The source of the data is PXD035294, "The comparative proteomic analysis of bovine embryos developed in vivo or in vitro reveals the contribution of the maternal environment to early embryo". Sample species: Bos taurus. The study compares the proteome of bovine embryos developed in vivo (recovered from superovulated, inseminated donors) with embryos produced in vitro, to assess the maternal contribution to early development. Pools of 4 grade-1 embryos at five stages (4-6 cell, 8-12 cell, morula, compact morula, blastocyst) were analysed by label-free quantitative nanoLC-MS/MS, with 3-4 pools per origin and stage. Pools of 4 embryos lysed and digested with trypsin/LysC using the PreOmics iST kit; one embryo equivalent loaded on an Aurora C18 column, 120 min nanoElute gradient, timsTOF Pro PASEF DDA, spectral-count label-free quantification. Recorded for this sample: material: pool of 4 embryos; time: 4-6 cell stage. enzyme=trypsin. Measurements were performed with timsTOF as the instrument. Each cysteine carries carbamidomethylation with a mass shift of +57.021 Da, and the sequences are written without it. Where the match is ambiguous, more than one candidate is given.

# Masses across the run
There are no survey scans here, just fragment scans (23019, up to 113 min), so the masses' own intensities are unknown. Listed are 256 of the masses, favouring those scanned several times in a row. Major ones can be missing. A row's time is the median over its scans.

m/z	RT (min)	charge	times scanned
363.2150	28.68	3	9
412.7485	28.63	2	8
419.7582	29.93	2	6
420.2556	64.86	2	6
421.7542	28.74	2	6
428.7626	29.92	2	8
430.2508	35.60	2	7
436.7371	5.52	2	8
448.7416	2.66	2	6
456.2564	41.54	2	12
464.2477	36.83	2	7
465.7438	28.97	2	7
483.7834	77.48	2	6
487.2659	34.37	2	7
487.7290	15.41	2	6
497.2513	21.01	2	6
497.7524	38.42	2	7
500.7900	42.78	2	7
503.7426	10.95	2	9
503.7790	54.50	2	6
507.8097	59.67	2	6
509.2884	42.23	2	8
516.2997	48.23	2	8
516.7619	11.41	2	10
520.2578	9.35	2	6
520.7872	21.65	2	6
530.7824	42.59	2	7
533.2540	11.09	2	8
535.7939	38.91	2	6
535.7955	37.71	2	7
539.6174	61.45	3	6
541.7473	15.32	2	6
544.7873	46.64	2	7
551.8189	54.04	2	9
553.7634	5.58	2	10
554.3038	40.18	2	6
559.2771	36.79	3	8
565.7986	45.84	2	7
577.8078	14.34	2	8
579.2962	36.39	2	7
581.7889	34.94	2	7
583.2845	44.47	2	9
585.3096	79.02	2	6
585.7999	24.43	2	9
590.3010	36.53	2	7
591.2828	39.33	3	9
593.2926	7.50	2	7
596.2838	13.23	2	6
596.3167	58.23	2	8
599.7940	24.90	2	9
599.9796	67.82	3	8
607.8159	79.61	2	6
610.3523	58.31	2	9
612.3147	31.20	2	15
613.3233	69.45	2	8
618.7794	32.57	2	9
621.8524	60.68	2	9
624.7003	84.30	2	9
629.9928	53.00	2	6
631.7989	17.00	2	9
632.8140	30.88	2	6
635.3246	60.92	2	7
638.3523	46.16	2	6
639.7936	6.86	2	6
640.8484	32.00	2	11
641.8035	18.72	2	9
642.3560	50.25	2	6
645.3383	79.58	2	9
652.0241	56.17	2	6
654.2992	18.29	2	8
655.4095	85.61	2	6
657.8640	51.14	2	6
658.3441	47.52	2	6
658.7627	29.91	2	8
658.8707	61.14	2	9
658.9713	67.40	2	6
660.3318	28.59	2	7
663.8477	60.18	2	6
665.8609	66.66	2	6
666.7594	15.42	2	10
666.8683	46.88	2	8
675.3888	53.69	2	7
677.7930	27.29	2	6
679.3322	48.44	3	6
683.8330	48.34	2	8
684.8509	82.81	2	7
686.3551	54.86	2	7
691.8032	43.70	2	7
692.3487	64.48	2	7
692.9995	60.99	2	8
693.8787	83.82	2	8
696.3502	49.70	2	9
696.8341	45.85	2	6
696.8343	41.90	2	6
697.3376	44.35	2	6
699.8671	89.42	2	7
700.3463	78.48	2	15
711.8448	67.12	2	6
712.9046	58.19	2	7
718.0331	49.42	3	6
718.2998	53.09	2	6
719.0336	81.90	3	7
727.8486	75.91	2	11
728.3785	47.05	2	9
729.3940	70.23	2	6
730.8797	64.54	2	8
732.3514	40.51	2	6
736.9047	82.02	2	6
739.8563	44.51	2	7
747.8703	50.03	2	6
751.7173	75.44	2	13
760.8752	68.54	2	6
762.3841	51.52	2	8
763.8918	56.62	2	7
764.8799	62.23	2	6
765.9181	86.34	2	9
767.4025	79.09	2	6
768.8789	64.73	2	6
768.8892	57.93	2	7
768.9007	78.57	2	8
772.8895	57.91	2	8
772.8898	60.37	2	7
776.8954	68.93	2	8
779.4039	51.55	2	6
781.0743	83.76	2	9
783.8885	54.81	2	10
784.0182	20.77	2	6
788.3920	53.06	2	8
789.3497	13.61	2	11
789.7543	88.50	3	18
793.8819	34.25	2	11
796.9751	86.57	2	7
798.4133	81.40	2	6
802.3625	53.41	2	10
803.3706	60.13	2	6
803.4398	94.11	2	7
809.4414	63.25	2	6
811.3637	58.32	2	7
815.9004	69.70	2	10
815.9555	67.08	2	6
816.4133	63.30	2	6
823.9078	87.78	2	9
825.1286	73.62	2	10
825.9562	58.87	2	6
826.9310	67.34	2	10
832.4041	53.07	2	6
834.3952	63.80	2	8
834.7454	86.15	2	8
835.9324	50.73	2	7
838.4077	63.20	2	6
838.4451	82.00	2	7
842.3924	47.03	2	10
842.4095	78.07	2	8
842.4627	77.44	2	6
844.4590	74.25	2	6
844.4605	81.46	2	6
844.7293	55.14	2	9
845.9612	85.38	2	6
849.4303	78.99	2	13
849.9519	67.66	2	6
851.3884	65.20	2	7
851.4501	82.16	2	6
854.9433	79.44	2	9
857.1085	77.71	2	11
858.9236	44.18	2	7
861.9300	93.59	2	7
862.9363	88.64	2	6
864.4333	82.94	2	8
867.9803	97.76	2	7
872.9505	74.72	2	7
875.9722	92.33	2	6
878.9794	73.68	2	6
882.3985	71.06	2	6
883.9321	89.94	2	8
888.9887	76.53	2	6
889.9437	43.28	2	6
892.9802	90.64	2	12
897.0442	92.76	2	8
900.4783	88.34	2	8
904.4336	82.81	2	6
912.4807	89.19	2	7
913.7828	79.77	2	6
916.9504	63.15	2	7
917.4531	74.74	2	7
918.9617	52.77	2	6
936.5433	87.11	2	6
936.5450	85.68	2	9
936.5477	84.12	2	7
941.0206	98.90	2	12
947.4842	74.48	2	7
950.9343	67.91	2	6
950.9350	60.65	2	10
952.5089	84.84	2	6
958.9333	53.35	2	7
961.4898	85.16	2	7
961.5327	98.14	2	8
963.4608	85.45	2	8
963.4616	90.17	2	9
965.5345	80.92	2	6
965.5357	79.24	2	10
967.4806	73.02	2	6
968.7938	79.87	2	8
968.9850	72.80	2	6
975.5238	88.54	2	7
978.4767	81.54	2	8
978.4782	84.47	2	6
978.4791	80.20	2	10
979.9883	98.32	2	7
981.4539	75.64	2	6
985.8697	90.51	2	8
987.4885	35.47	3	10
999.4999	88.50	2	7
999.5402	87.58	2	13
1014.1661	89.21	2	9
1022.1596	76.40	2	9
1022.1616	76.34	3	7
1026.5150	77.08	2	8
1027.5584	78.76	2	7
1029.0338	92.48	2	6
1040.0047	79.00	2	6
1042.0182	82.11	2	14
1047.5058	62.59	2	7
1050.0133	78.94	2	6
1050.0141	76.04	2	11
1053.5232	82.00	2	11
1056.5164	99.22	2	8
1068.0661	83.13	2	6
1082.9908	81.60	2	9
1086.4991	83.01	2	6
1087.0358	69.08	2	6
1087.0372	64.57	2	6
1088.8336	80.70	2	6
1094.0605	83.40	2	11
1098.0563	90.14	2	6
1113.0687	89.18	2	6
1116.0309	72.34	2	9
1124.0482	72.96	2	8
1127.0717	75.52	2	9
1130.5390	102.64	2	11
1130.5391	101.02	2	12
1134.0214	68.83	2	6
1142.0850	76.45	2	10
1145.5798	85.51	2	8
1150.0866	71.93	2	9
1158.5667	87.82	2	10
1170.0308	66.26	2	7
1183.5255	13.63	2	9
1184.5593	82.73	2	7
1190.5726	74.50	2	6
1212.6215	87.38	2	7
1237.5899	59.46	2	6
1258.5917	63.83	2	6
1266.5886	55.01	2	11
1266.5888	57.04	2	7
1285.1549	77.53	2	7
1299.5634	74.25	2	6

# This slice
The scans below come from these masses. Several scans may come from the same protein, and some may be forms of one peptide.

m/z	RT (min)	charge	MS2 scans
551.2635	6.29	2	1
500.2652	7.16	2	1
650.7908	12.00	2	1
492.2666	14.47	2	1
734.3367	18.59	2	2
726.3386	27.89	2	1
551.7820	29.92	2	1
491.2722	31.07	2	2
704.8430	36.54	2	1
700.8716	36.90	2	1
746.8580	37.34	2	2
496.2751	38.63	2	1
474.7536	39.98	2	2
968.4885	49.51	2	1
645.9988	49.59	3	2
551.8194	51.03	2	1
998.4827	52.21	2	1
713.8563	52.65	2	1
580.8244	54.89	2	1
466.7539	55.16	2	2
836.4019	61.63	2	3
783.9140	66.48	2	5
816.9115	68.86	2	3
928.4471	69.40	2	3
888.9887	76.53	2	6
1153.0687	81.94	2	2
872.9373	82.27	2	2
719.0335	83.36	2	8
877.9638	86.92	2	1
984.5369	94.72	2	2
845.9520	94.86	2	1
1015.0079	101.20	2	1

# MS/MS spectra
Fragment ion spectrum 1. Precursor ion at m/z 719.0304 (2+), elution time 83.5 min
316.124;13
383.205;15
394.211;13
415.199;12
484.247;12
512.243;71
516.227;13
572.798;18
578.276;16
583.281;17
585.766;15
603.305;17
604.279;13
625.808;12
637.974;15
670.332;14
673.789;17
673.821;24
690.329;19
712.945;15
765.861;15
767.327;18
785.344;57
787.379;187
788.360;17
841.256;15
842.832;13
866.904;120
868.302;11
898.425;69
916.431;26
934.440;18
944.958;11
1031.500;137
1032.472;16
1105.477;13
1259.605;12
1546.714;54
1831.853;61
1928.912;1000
Identified fragments: no assignments
Match: no confident match

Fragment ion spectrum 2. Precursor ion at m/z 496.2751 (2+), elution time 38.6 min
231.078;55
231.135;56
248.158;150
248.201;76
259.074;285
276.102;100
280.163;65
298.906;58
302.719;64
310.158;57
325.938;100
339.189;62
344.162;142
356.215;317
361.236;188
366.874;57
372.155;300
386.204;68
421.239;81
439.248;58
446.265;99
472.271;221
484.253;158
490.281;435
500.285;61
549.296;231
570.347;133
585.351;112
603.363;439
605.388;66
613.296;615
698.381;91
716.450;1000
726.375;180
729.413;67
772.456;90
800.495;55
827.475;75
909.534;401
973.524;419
Identified fragments:
* 248.16 = y2+ +TK
* 361.24 = y3+ +L
* 490.28 = y4+ +E
* 603.36 = y5+ +L
* 716.45 = y6+ +L
* 276.10 = b2+ +QM(+15.99)
* 231.14 = y2-NH3+
* 472.27 = y4-H2O+
* 585.35 = y5-H2O+
* 259.07 = b2-NH3+
* 372.16 = b3-NH3+
* 484.25 = b4-H2O+
* 613.30 = b5-H2O+
* 726.38 = b6-H2O+
* 356.22 = int LLE
Match: QM(+15.99)LLELTK (99%)

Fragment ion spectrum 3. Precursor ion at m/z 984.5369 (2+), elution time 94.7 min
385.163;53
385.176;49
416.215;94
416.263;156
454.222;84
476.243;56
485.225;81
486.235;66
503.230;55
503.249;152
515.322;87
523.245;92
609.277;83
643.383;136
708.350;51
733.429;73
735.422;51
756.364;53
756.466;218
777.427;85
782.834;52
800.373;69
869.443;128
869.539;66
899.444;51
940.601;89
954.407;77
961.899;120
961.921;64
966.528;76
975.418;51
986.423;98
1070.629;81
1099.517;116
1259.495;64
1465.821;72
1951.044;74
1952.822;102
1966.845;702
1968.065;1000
Identified fragments:
* 416.26 = y3+ +IQR
* 515.32 = y4+ +V
* 643.38 = y5+ +Q
* 756.47 = y6+ +L
* 869.54 = y7+ +I
* 940.60 = y8+ +A
* 1465.82 = y13+
* 733.43 = y13++
* 416.22 = b4+
* 503.25 = b5+ +S
* 800.37 = b8+ +PAE
* 899.44 = b9+ +V
* 1099.52 = b11+ +EA
* 485.23 = b5-H2O+
* 1968.07 = prec+
Match: SQSLSPAEVEAILQVIQR (99%)

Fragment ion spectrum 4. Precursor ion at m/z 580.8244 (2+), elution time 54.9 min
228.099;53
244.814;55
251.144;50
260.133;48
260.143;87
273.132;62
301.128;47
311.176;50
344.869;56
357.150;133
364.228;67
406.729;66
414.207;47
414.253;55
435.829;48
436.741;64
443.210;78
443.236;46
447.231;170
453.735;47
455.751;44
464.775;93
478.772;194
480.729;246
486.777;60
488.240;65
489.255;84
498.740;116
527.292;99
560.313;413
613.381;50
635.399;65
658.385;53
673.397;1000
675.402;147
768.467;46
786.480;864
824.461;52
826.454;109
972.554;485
Identified fragments:
* 447.23 = y3+ +HYK
* 560.31 = y4+ +L
* 673.40 = y5+ +I
* 786.48 = y6+ +L
* 972.55 = y7+ +W
* 357.15 = b3-H2O+
* 273.13 = int HY-CO
* 301.13 = int HY
* 364.23 = int ILH
* 414.21 = int LHY
* 527.29 = int ILHY
Match: STWLILHYK (99%)

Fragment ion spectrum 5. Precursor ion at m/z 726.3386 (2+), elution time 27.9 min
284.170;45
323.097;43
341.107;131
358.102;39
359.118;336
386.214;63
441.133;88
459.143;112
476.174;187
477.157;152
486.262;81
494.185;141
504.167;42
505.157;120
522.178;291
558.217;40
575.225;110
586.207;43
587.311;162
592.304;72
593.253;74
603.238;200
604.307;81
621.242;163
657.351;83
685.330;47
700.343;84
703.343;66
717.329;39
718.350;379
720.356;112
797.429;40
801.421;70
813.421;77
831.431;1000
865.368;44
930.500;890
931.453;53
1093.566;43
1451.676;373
Identified fragments:
* 284.17 = y2+ +HK
* 486.26 = y4+ +TT
* 587.31 = y5+ +T
* 718.35 = y6+ +M
* 831.43 = y7+ +I
* 930.50 = y8+ +V
* 1093.57 = y9+ +Y
* 604.31 = y10++ +N
* 359.12 = b3+ +EDN
* 522.18 = b4+ +Y
* 621.24 = b5+ +V
* 865.37 = b7+ +IM
* 700.34 = y6-H2O+
* 813.42 = y7-H2O+
* 341.11 = b3-H2O+
* 504.17 = b4-H2O+
* 505.16 = b4-NH3+
* 603.24 = b5-H2O+
* 494.19 = a4+
* 593.25 = a5+
* 717.33 = prec-H2O++
* 1451.68 = prec+
Match: EDNYVIMTTTHK (99%)

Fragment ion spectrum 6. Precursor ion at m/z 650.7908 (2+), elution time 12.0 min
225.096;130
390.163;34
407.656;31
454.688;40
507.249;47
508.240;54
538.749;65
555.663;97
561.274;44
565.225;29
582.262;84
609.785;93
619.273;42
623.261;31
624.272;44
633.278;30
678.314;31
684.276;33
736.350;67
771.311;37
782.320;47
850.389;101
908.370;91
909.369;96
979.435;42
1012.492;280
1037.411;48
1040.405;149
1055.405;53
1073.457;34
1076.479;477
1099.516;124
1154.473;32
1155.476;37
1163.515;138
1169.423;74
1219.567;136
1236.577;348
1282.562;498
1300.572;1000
Identified fragments:
* 508.24 = y4+
* 623.26 = y5+ +D
* 736.35 = y6+ +L
* 850.39 = y7+ +N
* 979.44 = y8+ +E
* 1076.48 = y9+ +P
* 538.75 = y9++
* 1163.52 = y10+ +S
* 582.26 = y10++
* 225.10 = b2+ +HS
* 565.23 = b5+ +PEN
* 678.31 = b6+ +L
* 908.37 = b8+ +DD
* 454.69 = b8++
* 1055.41 = b9+ +M(+15.99)
* 1154.47 = b10+ +V
* 1012.49 = y9-CH4SO+
* 1099.52 = y10-CH4SO+
* 1300.57 = prec+
* 684.28 = int PENLDD
* 909.37 = b8+ isotope
* 1155.48 = b10+ isotope
Match: HSPENLDDM(+15.99)VK (99%)

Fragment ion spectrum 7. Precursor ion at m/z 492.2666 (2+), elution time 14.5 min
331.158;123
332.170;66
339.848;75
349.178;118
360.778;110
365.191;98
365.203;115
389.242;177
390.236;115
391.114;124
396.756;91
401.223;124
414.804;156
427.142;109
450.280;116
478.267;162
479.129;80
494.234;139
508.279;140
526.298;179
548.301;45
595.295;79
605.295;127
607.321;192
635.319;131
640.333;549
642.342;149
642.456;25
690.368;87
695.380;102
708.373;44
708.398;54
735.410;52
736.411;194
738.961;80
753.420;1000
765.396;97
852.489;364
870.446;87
Identified fragments:
* 389.24 = y3+ +LEK
* 526.30 = y4+ +H
* 640.33 = y5+ +N
* 753.42 = y6+ +I
* 852.49 = y7+ +V
* 595.30 = b5+
* 708.40 = b6+ +L
* 508.28 = y4-H2O+
* 735.41 = y6-H2O+
* 736.41 = y6-NH3+
* 690.37 = b6-H2O+
* 365.19 = int INH
* 494.23 = int NHLE
Match: MVINHLEK (99%)

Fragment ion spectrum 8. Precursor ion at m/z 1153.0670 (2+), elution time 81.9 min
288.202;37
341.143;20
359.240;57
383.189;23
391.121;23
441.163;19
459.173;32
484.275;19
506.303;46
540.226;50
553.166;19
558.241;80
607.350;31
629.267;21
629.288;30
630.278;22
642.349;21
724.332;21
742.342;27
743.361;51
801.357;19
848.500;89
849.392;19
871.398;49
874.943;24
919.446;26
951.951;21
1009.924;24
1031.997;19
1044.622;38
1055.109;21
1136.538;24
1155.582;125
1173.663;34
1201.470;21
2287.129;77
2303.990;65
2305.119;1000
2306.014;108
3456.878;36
Identified fragments:
* 288.20 = y2+ +LR
* 359.24 = y3+ +A
* 506.30 = y4+ +F
* 607.35 = y5+ +T
* 848.50 = y7+ +QL
* 1044.62 = y9+ +PV
* 1173.66 = y10+ +E
* 459.17 = b4+
* 558.24 = b5+ +V
* 871.40 = b8+ +AIE
* 441.16 = b4-H2O+
* 540.23 = b5-H2O+
* 341.14 = int NEP
Match: EEEAVAIEM(+15.99)NEPVQLTFALR (99%)

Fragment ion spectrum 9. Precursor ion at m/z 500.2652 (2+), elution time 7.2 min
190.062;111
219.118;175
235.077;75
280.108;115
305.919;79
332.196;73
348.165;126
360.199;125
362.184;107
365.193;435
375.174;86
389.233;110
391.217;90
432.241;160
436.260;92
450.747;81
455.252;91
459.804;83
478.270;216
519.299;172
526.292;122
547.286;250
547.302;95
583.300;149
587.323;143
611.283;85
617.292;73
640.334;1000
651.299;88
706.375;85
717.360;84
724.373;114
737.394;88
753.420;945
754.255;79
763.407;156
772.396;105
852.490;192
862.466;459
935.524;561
Against scan 7, the neutral mass is about 16.00 Da heavier. The peaks in common include scan 7's y3+, y4+, y5+, y6+ and y7+. Shifted by that mass: scan 7's b5+ to 611.28.
Identified fragments:
* 389.23 = y3+ +LEK
* 526.29 = y4+ +H
* 640.33 = y5+ +N
* 753.42 = y6+ +I
* 852.49 = y7+ +V
* 360.20 = b3+ +M(+15.99)VI
* 611.28 = b5+ +NH
* 724.37 = b6+ +L
* 706.38 = b6-H2O+
* 219.12 = a2+
* 332.20 = a3+
* 583.30 = a5+
* 478.27 = int INHL
Match: M(+15.99)VINHLEK (99%)

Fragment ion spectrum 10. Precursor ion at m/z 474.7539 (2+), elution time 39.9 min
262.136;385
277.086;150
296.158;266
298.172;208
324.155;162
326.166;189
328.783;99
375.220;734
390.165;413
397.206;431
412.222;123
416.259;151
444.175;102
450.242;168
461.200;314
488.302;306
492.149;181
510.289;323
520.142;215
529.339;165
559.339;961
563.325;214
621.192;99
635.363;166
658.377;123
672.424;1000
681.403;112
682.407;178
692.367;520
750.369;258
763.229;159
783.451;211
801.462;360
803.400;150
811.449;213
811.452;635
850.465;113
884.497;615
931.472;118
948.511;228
Identified fragments:
* 262.14 = y2+ +DK
* 375.22 = y3+ +L
* 488.30 = y4+ +I
* 559.34 = y5+ +A
* 672.42 = y6+ +L
* 801.46 = y7+ +E
* 277.09 = b2+ +M(+15.99)E
* 390.17 = b3+ +L
* 461.20 = b4+ +A
* 783.45 = y7-H2O+
* 326.17 = b3-CH4SO+
* 397.21 = b4-CH4SO+
* 510.29 = b5-CH4SO+
Match: M(+15.99)ELAILDK (99%)

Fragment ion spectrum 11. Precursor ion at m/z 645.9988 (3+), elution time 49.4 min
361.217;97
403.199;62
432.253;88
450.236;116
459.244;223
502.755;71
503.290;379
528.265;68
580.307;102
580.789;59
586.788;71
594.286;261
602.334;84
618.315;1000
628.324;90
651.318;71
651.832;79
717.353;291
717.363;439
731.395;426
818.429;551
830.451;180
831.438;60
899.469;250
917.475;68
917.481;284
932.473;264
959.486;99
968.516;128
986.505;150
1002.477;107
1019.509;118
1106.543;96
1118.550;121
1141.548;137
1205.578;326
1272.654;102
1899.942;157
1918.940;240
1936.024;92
Identified fragments:
* 361.22 = y3+ +VSR
* 432.25 = y4+ +A
* 503.29 = y5+ +A
* 618.32 = y6+ +D
* 731.40 = y7+ +L
* 818.43 = y8+ +S
* 932.47 = y9+ +N
* 1019.51 = y10+ +S
* 1106.54 = y11+ +S
* 602.33 = b5+
* 717.36 = b6+ +D
* 830.45 = b7+ +L
* 917.48 = b8+ +S
* 459.24 = b8++
* 502.76 = b9++ +S
* 1118.55 = b10+ +N
* 1205.58 = b11+ +S
* 717.35 = b13++ +LD
* 1002.48 = y10-NH3+
* 899.47 = b8-H2O+
* 450.24 = b8-H2O++
* 986.51 = b9-H2O+
* 594.29 = b11-H2O++
* 651.32 = b12-NH3++
Match: HLTHLDLSSNSLDAAVSR (99%)

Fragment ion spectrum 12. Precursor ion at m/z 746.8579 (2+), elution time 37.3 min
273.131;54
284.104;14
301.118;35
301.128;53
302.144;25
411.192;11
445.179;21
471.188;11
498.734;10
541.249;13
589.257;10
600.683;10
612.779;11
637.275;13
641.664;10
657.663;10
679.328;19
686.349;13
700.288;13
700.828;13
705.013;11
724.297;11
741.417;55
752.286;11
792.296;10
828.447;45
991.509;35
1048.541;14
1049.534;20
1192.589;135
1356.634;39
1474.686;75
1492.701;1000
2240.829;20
Identified fragments:
* 741.42 = y6+
* 828.45 = y7+ +S
* 991.51 = y8+ +Y
* 1048.54 = y9+ +G
* 1192.59 = y11+ +GS
* 301.13 = b2+ +HY
* 445.18 = b4+ +GS
* 752.29 = b7+ +GYS
* 273.13 = a2+
* 724.30 = a7+
* 1492.70 = prec+
Match: HYGSGYSPNELLR (90%)

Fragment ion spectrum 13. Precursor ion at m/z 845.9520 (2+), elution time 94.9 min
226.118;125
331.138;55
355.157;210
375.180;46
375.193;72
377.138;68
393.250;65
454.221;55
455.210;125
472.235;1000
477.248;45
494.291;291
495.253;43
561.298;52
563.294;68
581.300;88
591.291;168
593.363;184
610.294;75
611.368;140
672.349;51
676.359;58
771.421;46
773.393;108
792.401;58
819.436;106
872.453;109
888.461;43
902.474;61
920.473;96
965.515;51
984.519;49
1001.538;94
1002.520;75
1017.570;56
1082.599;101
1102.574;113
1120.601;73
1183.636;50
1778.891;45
Identified fragments:
* 375.19 = y3+ +QEV
* 472.24 = y4+ +P
* 672.35 = y6+ +TV
* 771.42 = y7+ +V
* 872.45 = y8+ +T
* 1082.60 = y10+ +PI
* 819.44 = b7+
* 920.47 = b8+ +T
* 1120.60 = b10+ +VT
* 454.22 = y4-H2O+
* 455.21 = y4-NH3+
* 591.29 = b5-H2O+
* 902.47 = b8-H2O+
* 1001.54 = b9-H2O+
* 1002.52 = b9-NH3+
* 1102.57 = b10-H2O+
* 226.12 = int PQ
* 355.16 = int PQE
* 611.37 = int PITVTV
Match: LFNSFPITVTVPQEV (99%)

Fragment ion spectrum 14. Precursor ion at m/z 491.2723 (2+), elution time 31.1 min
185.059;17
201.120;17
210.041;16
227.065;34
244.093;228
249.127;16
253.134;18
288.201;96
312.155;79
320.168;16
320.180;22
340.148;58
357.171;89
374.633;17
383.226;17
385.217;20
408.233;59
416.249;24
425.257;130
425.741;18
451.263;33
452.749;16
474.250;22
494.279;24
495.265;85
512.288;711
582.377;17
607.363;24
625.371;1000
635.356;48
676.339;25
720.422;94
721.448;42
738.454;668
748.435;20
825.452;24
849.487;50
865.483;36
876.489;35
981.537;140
Identified fragments:
* 288.20 = y2+ +LR
* 425.26 = y3+ +H
* 512.29 = y4+ +S
* 625.37 = y5+ +L
* 738.45 = y6+ +L
* 244.09 = b2+ +DQ
* 357.17 = b3+ +L
* 408.23 = y3-NH3+
* 494.28 = y4-H2O+
* 495.27 = y4-NH3+
* 607.36 = y5-H2O+
* 849.49 = y7-NH3+
* 227.07 = b2-NH3+
* 340.15 = b3-NH3+
* 676.34 = b6-H2O+
* 981.54 = prec+
* 201.12 = int LS
* 451.26 = int LLSH
Match: DQLLSHLR (99%)

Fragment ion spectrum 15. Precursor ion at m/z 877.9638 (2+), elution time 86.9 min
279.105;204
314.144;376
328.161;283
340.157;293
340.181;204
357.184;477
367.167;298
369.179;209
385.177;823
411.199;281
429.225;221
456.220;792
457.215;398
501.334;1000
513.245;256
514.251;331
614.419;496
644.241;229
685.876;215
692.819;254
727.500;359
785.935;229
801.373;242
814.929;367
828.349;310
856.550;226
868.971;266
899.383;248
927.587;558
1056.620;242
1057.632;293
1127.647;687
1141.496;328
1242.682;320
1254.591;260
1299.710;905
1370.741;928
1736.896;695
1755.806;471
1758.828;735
Identified fragments:
* 501.33 = y4+
* 614.42 = y5+ +I
* 727.50 = y6+ +I
* 856.55 = y7+ +E
* 927.59 = y8+ +A
* 1056.62 = y9+ +E
* 1127.65 = y10+ +A
* 1242.68 = y11+ +D
* 1299.71 = y12+ +G
* 1370.74 = y13+ +A
* 685.88 = y13++
* 314.14 = b5+
* 385.18 = b6+ +A
* 456.22 = b7+ +A
* 513.25 = b8+ +G
* 828.35 = b11+ +DAE
* 899.38 = b12+ +A
* 1141.50 = b14+ +EI
* 1254.59 = b15+ +I
* 367.17 = b6-H2O+
* 357.18 = a6+
* 868.97 = prec-H2O++
* 1057.63 = y9+ isotope
Match: GAGGAAAGDAEAEIIQLLK (99%)

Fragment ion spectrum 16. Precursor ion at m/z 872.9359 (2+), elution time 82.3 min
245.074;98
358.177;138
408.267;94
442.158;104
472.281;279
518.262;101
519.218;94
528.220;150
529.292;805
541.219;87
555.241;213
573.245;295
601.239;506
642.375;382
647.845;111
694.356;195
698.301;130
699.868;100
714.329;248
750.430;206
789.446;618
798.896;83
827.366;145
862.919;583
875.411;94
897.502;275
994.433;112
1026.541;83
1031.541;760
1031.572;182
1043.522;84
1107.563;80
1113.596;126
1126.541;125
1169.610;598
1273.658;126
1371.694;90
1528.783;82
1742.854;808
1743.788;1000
Identified fragments:
* 529.29 = y5+
* 642.38 = y6+ +L
* 789.45 = y7+ +F
* 1031.54 = y9+ +NQ
* 1273.66 = y11+ +EI
* 694.36 = y12++ +N
* 245.07 = b2+ +DE
* 601.24 = b5+ +LNE
* 714.33 = b6+ +I
Match: DELNEINQFLGPVEK (99%)
Probable second peptide in the scan: QSEDLGSQFTEIFIK (2+), giving b5+ 573.25, y6+ 750.43, y7+ 897.50, y10+ 1169.61

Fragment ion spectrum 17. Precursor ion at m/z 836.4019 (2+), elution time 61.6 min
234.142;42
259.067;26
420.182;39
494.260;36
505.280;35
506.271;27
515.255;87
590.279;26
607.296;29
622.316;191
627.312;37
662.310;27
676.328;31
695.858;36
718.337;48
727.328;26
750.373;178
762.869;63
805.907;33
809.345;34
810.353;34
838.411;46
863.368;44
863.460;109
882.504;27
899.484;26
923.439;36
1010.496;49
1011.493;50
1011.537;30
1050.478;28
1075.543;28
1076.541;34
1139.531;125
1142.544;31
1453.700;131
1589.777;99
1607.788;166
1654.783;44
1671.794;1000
Identified fragments:
* 234.14 = y2+ +SK
* 494.26 = y4+ +M(+15.99)I
* 622.32 = y5+ +Q
* 750.37 = y6+ +Q
* 863.46 = y7+ +L
* 1010.50 = y8+ +M(+15.99)
* 1139.53 = y9+ +E
* 1453.70 = y13+
* 762.87 = y14++ +A
* 420.18 = b5+
* 662.31 = b7+ +LE
* 809.35 = b8+ +M(+15.99)
* 1050.48 = b10+ +LQ
* 718.34 = y13-H2O++
* 515.26 = b6-H2O+
* 1671.79 = prec+
* 810.35 = b8+ isotope
* 1011.49 = y8+ isotope
Match: FAGGSLEM(+15.99)LQQM(+15.99)ISK (99%)

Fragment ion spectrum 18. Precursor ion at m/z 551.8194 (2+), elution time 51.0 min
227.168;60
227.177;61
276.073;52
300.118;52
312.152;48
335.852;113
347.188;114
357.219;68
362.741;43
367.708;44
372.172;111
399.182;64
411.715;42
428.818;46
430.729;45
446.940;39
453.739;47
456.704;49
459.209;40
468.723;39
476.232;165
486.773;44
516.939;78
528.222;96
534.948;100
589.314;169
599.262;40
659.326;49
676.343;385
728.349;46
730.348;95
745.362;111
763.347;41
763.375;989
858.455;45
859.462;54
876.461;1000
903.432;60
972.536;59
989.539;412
Identified fragments:
* 347.19 = y3+ +EAK
* 476.23 = y4+ +E
* 589.31 = y5+ +L
* 676.34 = y6+ +S
* 763.38 = y7+ +S
* 876.46 = y8+ +L
* 989.54 = y9+ +L
* 459.21 = y4-NH3+
* 659.33 = y6-NH3+
* 745.36 = y7-H2O+
* 858.46 = y8-H2O+
* 372.17 = int LEE
Match: LLLSSLEEAK (99%)

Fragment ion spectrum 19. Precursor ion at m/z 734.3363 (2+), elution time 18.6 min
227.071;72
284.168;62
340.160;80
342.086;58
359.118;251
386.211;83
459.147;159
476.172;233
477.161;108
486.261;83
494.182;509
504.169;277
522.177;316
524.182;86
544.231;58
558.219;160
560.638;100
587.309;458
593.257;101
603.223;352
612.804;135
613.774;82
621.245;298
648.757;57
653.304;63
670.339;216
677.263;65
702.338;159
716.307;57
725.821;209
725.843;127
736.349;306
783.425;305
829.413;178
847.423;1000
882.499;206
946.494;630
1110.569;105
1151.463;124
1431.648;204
Against scan 5, the neutral mass is about 16.00 Da heavier. Shared peaks include scan 5's b3+, b4+, b5+, y2+, y4+ and y5+. Moved by the same mass: scan 5's y7+ to 847.42, y8+ to 946.49.
Identified fragments:
* 284.17 = y2+ +HK
* 486.26 = y4+ +TT
* 587.31 = y5+ +T
* 847.42 = y7+ +IM(+15.99)
* 946.49 = y8+ +V
* 359.12 = b3+ +EDN
* 522.18 = b4+ +Y
* 621.25 = b5+ +V
* 783.43 = y7-CH4SO+
* 829.41 = y7-H2O+
* 882.50 = y8-CH4SO+
* 342.09 = b3-NH3+
* 504.17 = b4-H2O+
* 716.31 = b6-H2O+
* 494.18 = a4+
* 702.34 = prec-CH4SO++
* 725.82 = prec-NH3++
* 340.16 = int TTH
Match: EDNYVIM(+15.99)TTTHK (99%)

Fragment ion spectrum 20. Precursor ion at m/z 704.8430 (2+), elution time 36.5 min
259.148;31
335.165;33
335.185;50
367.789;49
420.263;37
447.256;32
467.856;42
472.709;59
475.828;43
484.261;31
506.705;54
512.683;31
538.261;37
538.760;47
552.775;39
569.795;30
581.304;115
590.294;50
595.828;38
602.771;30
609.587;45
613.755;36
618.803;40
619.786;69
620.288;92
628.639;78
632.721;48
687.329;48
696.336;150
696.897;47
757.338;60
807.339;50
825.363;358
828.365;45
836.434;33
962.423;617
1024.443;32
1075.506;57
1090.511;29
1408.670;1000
Identified fragments:
* 581.30 = y5+
* 696.34 = y6+ +D
* 825.36 = y7+ +E
* 962.42 = y8+ +H
* 1075.51 = y9+ +L
* 538.26 = y9++
* 619.79 = y10++ +Y
* 447.26 = b4+
* 828.37 = b7+ +HED
* 1090.51 = b9+ +YV
* 472.71 = y8-H2O++
* 1408.67 = prec+
* 538.76 = y9++ isotope
* 620.29 = y10++ isotope
Match: GLYLHEDYVSGR (99%)

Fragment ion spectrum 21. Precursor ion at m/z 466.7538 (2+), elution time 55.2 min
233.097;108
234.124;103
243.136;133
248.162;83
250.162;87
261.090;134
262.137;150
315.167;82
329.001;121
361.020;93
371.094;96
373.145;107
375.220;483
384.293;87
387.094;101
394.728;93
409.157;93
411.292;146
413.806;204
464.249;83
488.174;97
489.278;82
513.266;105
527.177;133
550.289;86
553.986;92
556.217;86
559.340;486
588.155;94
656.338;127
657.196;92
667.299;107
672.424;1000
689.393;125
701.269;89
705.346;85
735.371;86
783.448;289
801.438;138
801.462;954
Relative to scan 10, this peptide measures about 16.00 Da lighter. Recurring here: that scan's y2+, y3+, y5+, y6+ and y7+. Shifted by that mass: scan 10's b2+ to 261.09.
Identified fragments:
* 262.14 = y2+ +DK
* 375.22 = y3+ +L
* 559.34 = y5+ +AI
* 672.42 = y6+ +L
* 801.46 = y7+ +E
* 261.09 = b2+ +ME
* 783.45 = y7-H2O+
* 411.29 = int LAIL
Match: MELAILDK (99%)

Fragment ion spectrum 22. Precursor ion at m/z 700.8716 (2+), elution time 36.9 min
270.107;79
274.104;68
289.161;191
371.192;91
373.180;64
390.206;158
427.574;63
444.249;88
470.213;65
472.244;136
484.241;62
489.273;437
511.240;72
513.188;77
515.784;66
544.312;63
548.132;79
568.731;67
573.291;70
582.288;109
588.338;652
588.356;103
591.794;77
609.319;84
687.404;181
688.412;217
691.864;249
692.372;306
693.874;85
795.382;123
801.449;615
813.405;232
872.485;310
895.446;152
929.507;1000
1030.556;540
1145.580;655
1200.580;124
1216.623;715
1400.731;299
Identified fragments:
* 289.16 = y3+ +GGR
* 390.21 = y4+ +T
* 489.27 = y5+ +V
* 588.34 = y6+ +V
* 687.40 = y7+ +V
* 801.45 = y8+ +N
* 872.49 = y9+ +A
* 929.51 = y10+ +G
* 1030.56 = y11+ +T
* 515.78 = y11++
* 1145.58 = y12+ +D
* 573.29 = y12++
* 1216.62 = y13+ +A
* 371.19 = b4+
* 472.24 = b5+ +T
* 813.41 = b9+
* 373.18 = y4-NH3+
* 511.24 = b6-H2O+
* 582.29 = b7-H2O+
* 795.38 = b9-H2O+
* 895.45 = b10-NH3+
* 691.86 = prec-H2O++
* 692.37 = prec-NH3++
* 1400.73 = prec+
Match: AIADTGANVVVTGGR (99%)

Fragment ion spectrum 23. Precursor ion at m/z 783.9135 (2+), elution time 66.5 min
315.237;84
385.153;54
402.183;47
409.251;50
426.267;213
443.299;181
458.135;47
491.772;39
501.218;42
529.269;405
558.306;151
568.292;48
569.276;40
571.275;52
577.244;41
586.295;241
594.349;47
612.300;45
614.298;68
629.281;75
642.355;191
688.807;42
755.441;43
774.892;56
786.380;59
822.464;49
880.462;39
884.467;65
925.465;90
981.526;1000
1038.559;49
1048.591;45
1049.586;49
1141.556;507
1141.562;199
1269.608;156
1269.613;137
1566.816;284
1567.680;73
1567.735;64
Identified fragments:
* 529.27 = y5+
* 642.36 = y6+ +L
* 755.44 = y7+ +L
* 884.47 = y8+ +E
* 981.53 = y9+ +P
* 1141.56 = y10+ +C
* 571.28 = y10++
* 1269.61 = y11+ +Q
* 426.27 = b4+
* 586.30 = b5+ +C
* 925.47 = b8+ +PEL
* 1038.56 = b9+ +L
* 409.25 = b4-NH3+
* 568.29 = b5-H2O+
* 569.28 = b5-NH3+
* 774.89 = prec-H2O++
* 1566.82 = prec+
Match: LALQCPELLPEGAR (99%)

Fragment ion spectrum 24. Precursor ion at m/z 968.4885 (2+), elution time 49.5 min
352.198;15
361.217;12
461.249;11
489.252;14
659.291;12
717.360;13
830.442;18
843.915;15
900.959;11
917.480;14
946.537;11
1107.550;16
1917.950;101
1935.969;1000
Same neutral mass as scan 11, in a different charge state and at about the same time. Recurring here: that scan's b6+, b7+, b8+ and y3+.
Identified fragments:
* 361.22 = y3+ +VSR
* 352.20 = b3+ +HLT
* 489.25 = b4+ +H
* 717.36 = b6+ +LD
* 830.44 = b7+ +L
* 917.48 = b8+ +S
* 1935.97 = prec+
Match: HLTHLDLSSNSLDAAVSR (90%)

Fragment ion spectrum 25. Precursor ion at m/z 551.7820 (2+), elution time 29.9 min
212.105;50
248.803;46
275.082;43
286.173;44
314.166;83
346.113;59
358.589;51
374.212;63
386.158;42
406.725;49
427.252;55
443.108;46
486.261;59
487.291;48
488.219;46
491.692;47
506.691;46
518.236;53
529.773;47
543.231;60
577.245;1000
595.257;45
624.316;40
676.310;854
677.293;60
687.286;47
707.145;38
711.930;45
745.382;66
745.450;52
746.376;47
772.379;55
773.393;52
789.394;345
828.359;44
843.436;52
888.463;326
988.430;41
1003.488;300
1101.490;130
Identified fragments:
* 577.25 = y5+
* 676.31 = y6+ +V
* 789.39 = y7+ +L
* 888.46 = y8+ +V
* 1003.49 = y9+ +D
* 314.17 = b3+ +VDV
* 427.25 = b4+ +L
* 286.17 = a3+
* 346.11 = int CNA
Match: VDVLVCNAGR (99%)

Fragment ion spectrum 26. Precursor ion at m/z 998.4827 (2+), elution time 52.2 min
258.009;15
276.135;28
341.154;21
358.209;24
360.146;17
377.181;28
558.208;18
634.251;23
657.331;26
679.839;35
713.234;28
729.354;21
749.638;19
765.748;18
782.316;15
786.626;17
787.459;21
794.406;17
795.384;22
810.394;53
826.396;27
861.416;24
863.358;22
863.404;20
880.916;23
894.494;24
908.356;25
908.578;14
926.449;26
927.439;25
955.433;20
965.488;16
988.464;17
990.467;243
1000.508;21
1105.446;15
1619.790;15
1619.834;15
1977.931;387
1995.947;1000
Identified fragments:
* 358.21 = y3+ +PNK
* 657.33 = y6+ +ANN
* 1619.79 = y14+
* 810.39 = y14++
* 276.14 = b2+ +QF
* 377.18 = b3+ +T
* 990.47 = y9-H2O+
Match: QFTPCQLLVDHANNPNK (90%)

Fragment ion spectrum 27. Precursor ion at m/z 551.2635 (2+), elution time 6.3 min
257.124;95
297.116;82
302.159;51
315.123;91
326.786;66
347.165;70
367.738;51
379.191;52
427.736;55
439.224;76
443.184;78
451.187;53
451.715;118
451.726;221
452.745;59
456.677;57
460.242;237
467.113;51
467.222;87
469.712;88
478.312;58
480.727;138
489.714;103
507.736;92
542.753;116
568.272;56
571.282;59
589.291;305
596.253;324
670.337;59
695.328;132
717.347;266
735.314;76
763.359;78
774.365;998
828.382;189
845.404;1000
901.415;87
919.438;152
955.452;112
Identified fragments:
* 347.17 = y3+ +DGR
* 589.29 = y5+ +EL
* 717.35 = y6+ +Q
* 774.37 = y7+ +G
* 845.40 = y8+ +A
* 257.12 = b3+ +AGQ
* 571.28 = y5-H2O+
* 828.38 = y8-NH3+
* 955.45 = y9-H2O+
* 542.75 = prec-NH3++
Match: AGQAGQELDGR (99%)

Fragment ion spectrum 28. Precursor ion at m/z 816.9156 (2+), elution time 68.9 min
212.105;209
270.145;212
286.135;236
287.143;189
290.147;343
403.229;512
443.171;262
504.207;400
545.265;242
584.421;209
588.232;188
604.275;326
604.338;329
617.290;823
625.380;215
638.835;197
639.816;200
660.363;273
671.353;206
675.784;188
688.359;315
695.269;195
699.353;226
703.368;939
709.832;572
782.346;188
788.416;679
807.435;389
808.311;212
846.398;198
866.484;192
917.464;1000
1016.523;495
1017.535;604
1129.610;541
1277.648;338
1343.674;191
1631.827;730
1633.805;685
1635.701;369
Identified fragments:
* 290.15 = y2+ +DR
* 403.23 = y3+ +L
* 660.36 = y6+ +GTV
* 788.42 = y7+ +Q
* 917.46 = y8+ +E
* 1016.52 = y9+ +V
* 1129.61 = y10+ +I
* 638.84 = y11++ +M(+15.99)
* 286.14 = b3+ +DLG
* 504.21 = b5+ +AM(+15.99)
* 617.29 = b6+ +I
* 1343.67 = b13+
* 1017.54 = y9+ isotope
Match: DLGAM(+15.99)IVEQGTVLDR (99%)

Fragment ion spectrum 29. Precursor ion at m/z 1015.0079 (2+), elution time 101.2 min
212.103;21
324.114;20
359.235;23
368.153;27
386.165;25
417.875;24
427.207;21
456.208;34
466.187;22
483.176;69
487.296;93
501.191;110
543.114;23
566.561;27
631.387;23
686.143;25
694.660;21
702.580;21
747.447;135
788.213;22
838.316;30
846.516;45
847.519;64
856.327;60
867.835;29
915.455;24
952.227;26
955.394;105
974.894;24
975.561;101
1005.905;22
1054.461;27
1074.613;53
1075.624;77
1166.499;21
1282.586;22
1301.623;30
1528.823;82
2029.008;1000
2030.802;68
Identified fragments:
* 359.24 = y3+ +ALR
* 487.30 = y4+ +Q
* 747.45 = y6+ +FL
* 846.52 = y7+ +V
* 975.56 = y8+ +E
* 1528.82 = y13+
* 386.17 = b4+
* 501.19 = b5+ +D
* 856.33 = b8+ +PEE
* 955.39 = b9+ +V
* 1054.46 = b10+ +V
* 368.15 = b4-H2O+
* 483.18 = b5-H2O+
* 838.32 = b8-H2O+
* 2029.01 = prec+
Match: EAGQDPEEVVEVFLQALR (99%)

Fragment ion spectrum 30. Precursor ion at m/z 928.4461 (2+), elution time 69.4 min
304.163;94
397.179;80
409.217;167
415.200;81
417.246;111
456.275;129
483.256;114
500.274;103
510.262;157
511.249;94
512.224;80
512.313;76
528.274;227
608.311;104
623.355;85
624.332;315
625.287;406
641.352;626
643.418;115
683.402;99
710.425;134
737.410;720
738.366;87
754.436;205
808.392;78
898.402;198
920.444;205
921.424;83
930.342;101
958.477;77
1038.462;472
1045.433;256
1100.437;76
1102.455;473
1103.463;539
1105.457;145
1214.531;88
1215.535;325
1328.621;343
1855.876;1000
Identified fragments:
* 409.22 = y3+ +YAR
* 510.26 = y4+ +T
* 625.29 = y5+ +D
* 738.37 = y6+ +L
* 898.40 = y7+ +C
* 1045.43 = y8+ +M(+15.99)
* 1102.46 = y9+ +G
* 1215.54 = y10+ +L
* 1328.62 = y11+ +L
* 528.27 = b5+
* 641.35 = b6+ +L
* 754.44 = b7+ +L
* 1038.46 = y9-CH4SO+
* 397.18 = b4-H2O+
* 511.25 = b5-NH3+
* 623.36 = b6-H2O+
* 624.33 = b6-NH3+
* 737.41 = b7-NH3+
* 500.27 = a5+
* 1855.88 = prec+
* 456.28 = int TQLL
* 1103.46 = y9+ isotope
Match: ANTQLLLGM(+15.99)CLDTYAR (99%)

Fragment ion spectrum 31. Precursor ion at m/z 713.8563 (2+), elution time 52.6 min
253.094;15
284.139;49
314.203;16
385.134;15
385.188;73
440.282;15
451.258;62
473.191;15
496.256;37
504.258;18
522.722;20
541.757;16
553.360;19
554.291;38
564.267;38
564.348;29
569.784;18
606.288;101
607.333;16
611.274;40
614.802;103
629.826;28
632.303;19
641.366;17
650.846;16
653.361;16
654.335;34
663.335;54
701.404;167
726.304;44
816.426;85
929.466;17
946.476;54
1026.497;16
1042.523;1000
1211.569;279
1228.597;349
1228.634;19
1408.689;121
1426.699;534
Identified fragments:
* 451.26 = y3+ +YLR
* 564.35 = y4+ +I
* 701.40 = y5+ +H
* 816.43 = y6+ +D
* 1042.52 = y8+ +PE
* 1228.60 = y9+ +W
* 614.80 = y9++
* 663.34 = y10++ +P
* 385.19 = b3+ +TPW
* 611.27 = b5+ +PE
* 726.30 = b6+ +D
* 1211.57 = y9-NH3+
* 606.29 = y9-NH3++
* 654.34 = y10-H2O++
* 1426.70 = prec+
* 284.14 = int PW
Match: TPWPEDHIYLR (99%)

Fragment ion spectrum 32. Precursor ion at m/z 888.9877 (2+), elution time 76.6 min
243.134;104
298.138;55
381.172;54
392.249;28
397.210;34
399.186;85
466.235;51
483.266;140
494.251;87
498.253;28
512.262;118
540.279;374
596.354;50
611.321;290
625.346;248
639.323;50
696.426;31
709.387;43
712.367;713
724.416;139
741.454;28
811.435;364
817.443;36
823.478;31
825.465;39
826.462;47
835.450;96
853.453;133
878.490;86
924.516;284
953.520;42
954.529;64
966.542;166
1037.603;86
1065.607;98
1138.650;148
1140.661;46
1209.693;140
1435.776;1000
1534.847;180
Identified fragments:
* 483.27 = y5+
* 540.28 = y6+ +G
* 611.32 = y7+ +A
* 712.37 = y8+ +T
* 811.44 = y9+ +V
* 924.52 = y10+ +L
* 1037.60 = y11+ +L
* 1138.65 = y12+ +T
* 1209.69 = y13+ +A
* 1435.78 = y15+ +PE
* 1534.85 = y16+ +V
* 243.13 = b2+ +EL
* 639.32 = b6+
* 853.45 = b8+ +TL
* 966.54 = b9+ +L
* 1065.61 = b10+ +V
* 466.24 = y5-NH3+
* 397.21 = y9-H2O++
* 709.39 = y15-H2O++
* 835.45 = b8-H2O+
* 825.47 = a8+
* 298.14 = int PEA
* 399.19 = int PEAT
* 625.35 = int PEATLL
Match: ELVPEATLLVTAGPPGGR (99%)

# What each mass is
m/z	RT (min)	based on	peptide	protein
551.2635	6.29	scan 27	AGQAGQELDGR	CARS1
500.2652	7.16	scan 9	M(+15.99)VINHLEK	CCT8
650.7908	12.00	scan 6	HSPENLDDM(+15.99)VK	ACAD9
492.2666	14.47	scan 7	MVINHLEK	CCT8
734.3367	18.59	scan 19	EDNYVIM(+15.99)TTTHK	ERLEC1
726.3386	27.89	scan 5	EDNYVIMTTTHK	ERLEC1
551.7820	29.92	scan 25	VDVLVCNAGR	HSD17B1
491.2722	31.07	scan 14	DQLLSHLR	NLRP13
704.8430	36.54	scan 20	GLYLHEDYVSGR	PLA2G4F
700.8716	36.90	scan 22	AIADTGANVVVTGGR	CCT8
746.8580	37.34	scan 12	HYGSGYSPNELLR	CCNI2
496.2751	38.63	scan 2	QM(+15.99)LLELTK	BCL2L13
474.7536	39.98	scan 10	M(+15.99)ELAILDK	CCNI2
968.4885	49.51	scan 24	HLTHLDLSSNSLDAAVSR	NLRP13
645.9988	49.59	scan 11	HLTHLDLSSNSLDAAVSR	NLRP13
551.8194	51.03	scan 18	LLLSSLEEAK	CLU
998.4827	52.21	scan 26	QFTPCQLLVDHANNPNK	HADHA
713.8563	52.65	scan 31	TPWPEDHIYLR	NLRP13
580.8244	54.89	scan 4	STWLILHYK	CYB5A
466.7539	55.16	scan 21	MELAILDK	CCNI2
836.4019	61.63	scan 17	FAGGSLEM(+15.99)LQQM(+15.99)ISK	HADHA
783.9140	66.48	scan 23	LALQCPELLPEGAR	NLRP13
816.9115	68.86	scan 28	DLGAM(+15.99)IVEQGTVLDR	STX16
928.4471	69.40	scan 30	ANTQLLLGM(+15.99)CLDTYAR	TTC19
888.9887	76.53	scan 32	ELVPEATLLVTAGPPGGR	NLRP13
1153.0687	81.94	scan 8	EEEAVAIEM(+15.99)NEPVQLTFALR	PCNA
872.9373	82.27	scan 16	DELNEINQFLGPVEK	ACAD9
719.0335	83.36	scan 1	no label	-
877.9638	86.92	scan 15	GAGGAAAGDAEAEIIQLLK	TTC19
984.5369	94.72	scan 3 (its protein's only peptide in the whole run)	SQSLSPAEVEAILQVIQR	RPH3AL (rests on one peptide)
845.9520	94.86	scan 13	LFNSFPITVTVPQEV	CLU
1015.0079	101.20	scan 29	EAGQDPEEVVEVFLQALR	HSD17B1

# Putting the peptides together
- Scans 6 and 16: 2 peptides of Complex I assembly factor ACAD9, mitochondrial (ACAD9, A0A3Q1MP25). These scans cover residues 61-75 and 588-598 of its 620 residues.
- Scans 7, 9 and 22: 2 peptides of T-complex protein 1 subunit theta (CCT8, Q3ZCI9). These scans cover residues 55-62 and 282-296 of its 548 residues.
- Scans 10, 12 and 21: 2 peptides of Cyclin-G1 (CCNI2, E1BC90). These scans cover residues 228-248 of its 361 residues.
- Scans 11, 14, 23, 24, 31 and 32: 5 peptides of NLR family pyrin domain containing 13 (NLRP13, G3MYV6). These scans cover residues 15-22, 34-47, 143-153, 296-313 and 730-747 of its 1089 residues.
- Scans 13 and 18: 2 peptides of Clusterin (CLU, P17697). These scans cover residues 63-72 and 401-415 of its 439 residues.
- Scans 15 and 30: 2 peptides of Tetratricopeptide repeat domain 19 (TTC19, A0AAA9SNM2). These scans cover residues 83-101 and 230-245 of its 375 residues.
- Scans 17 and 26: 2 peptides of enoyl-CoA hydratase (HADHA, A0A3Q1NDR1). These scans cover residues 618-632 and 750-766 of its 770 residues.
- Scans 25 and 29: 2 peptides of Hydroxysteroid (17-beta) dehydrogenase 1 (HSD17B1, Q1JQD0). These scans cover residues 85-94 and 229-246 of its 317 residues.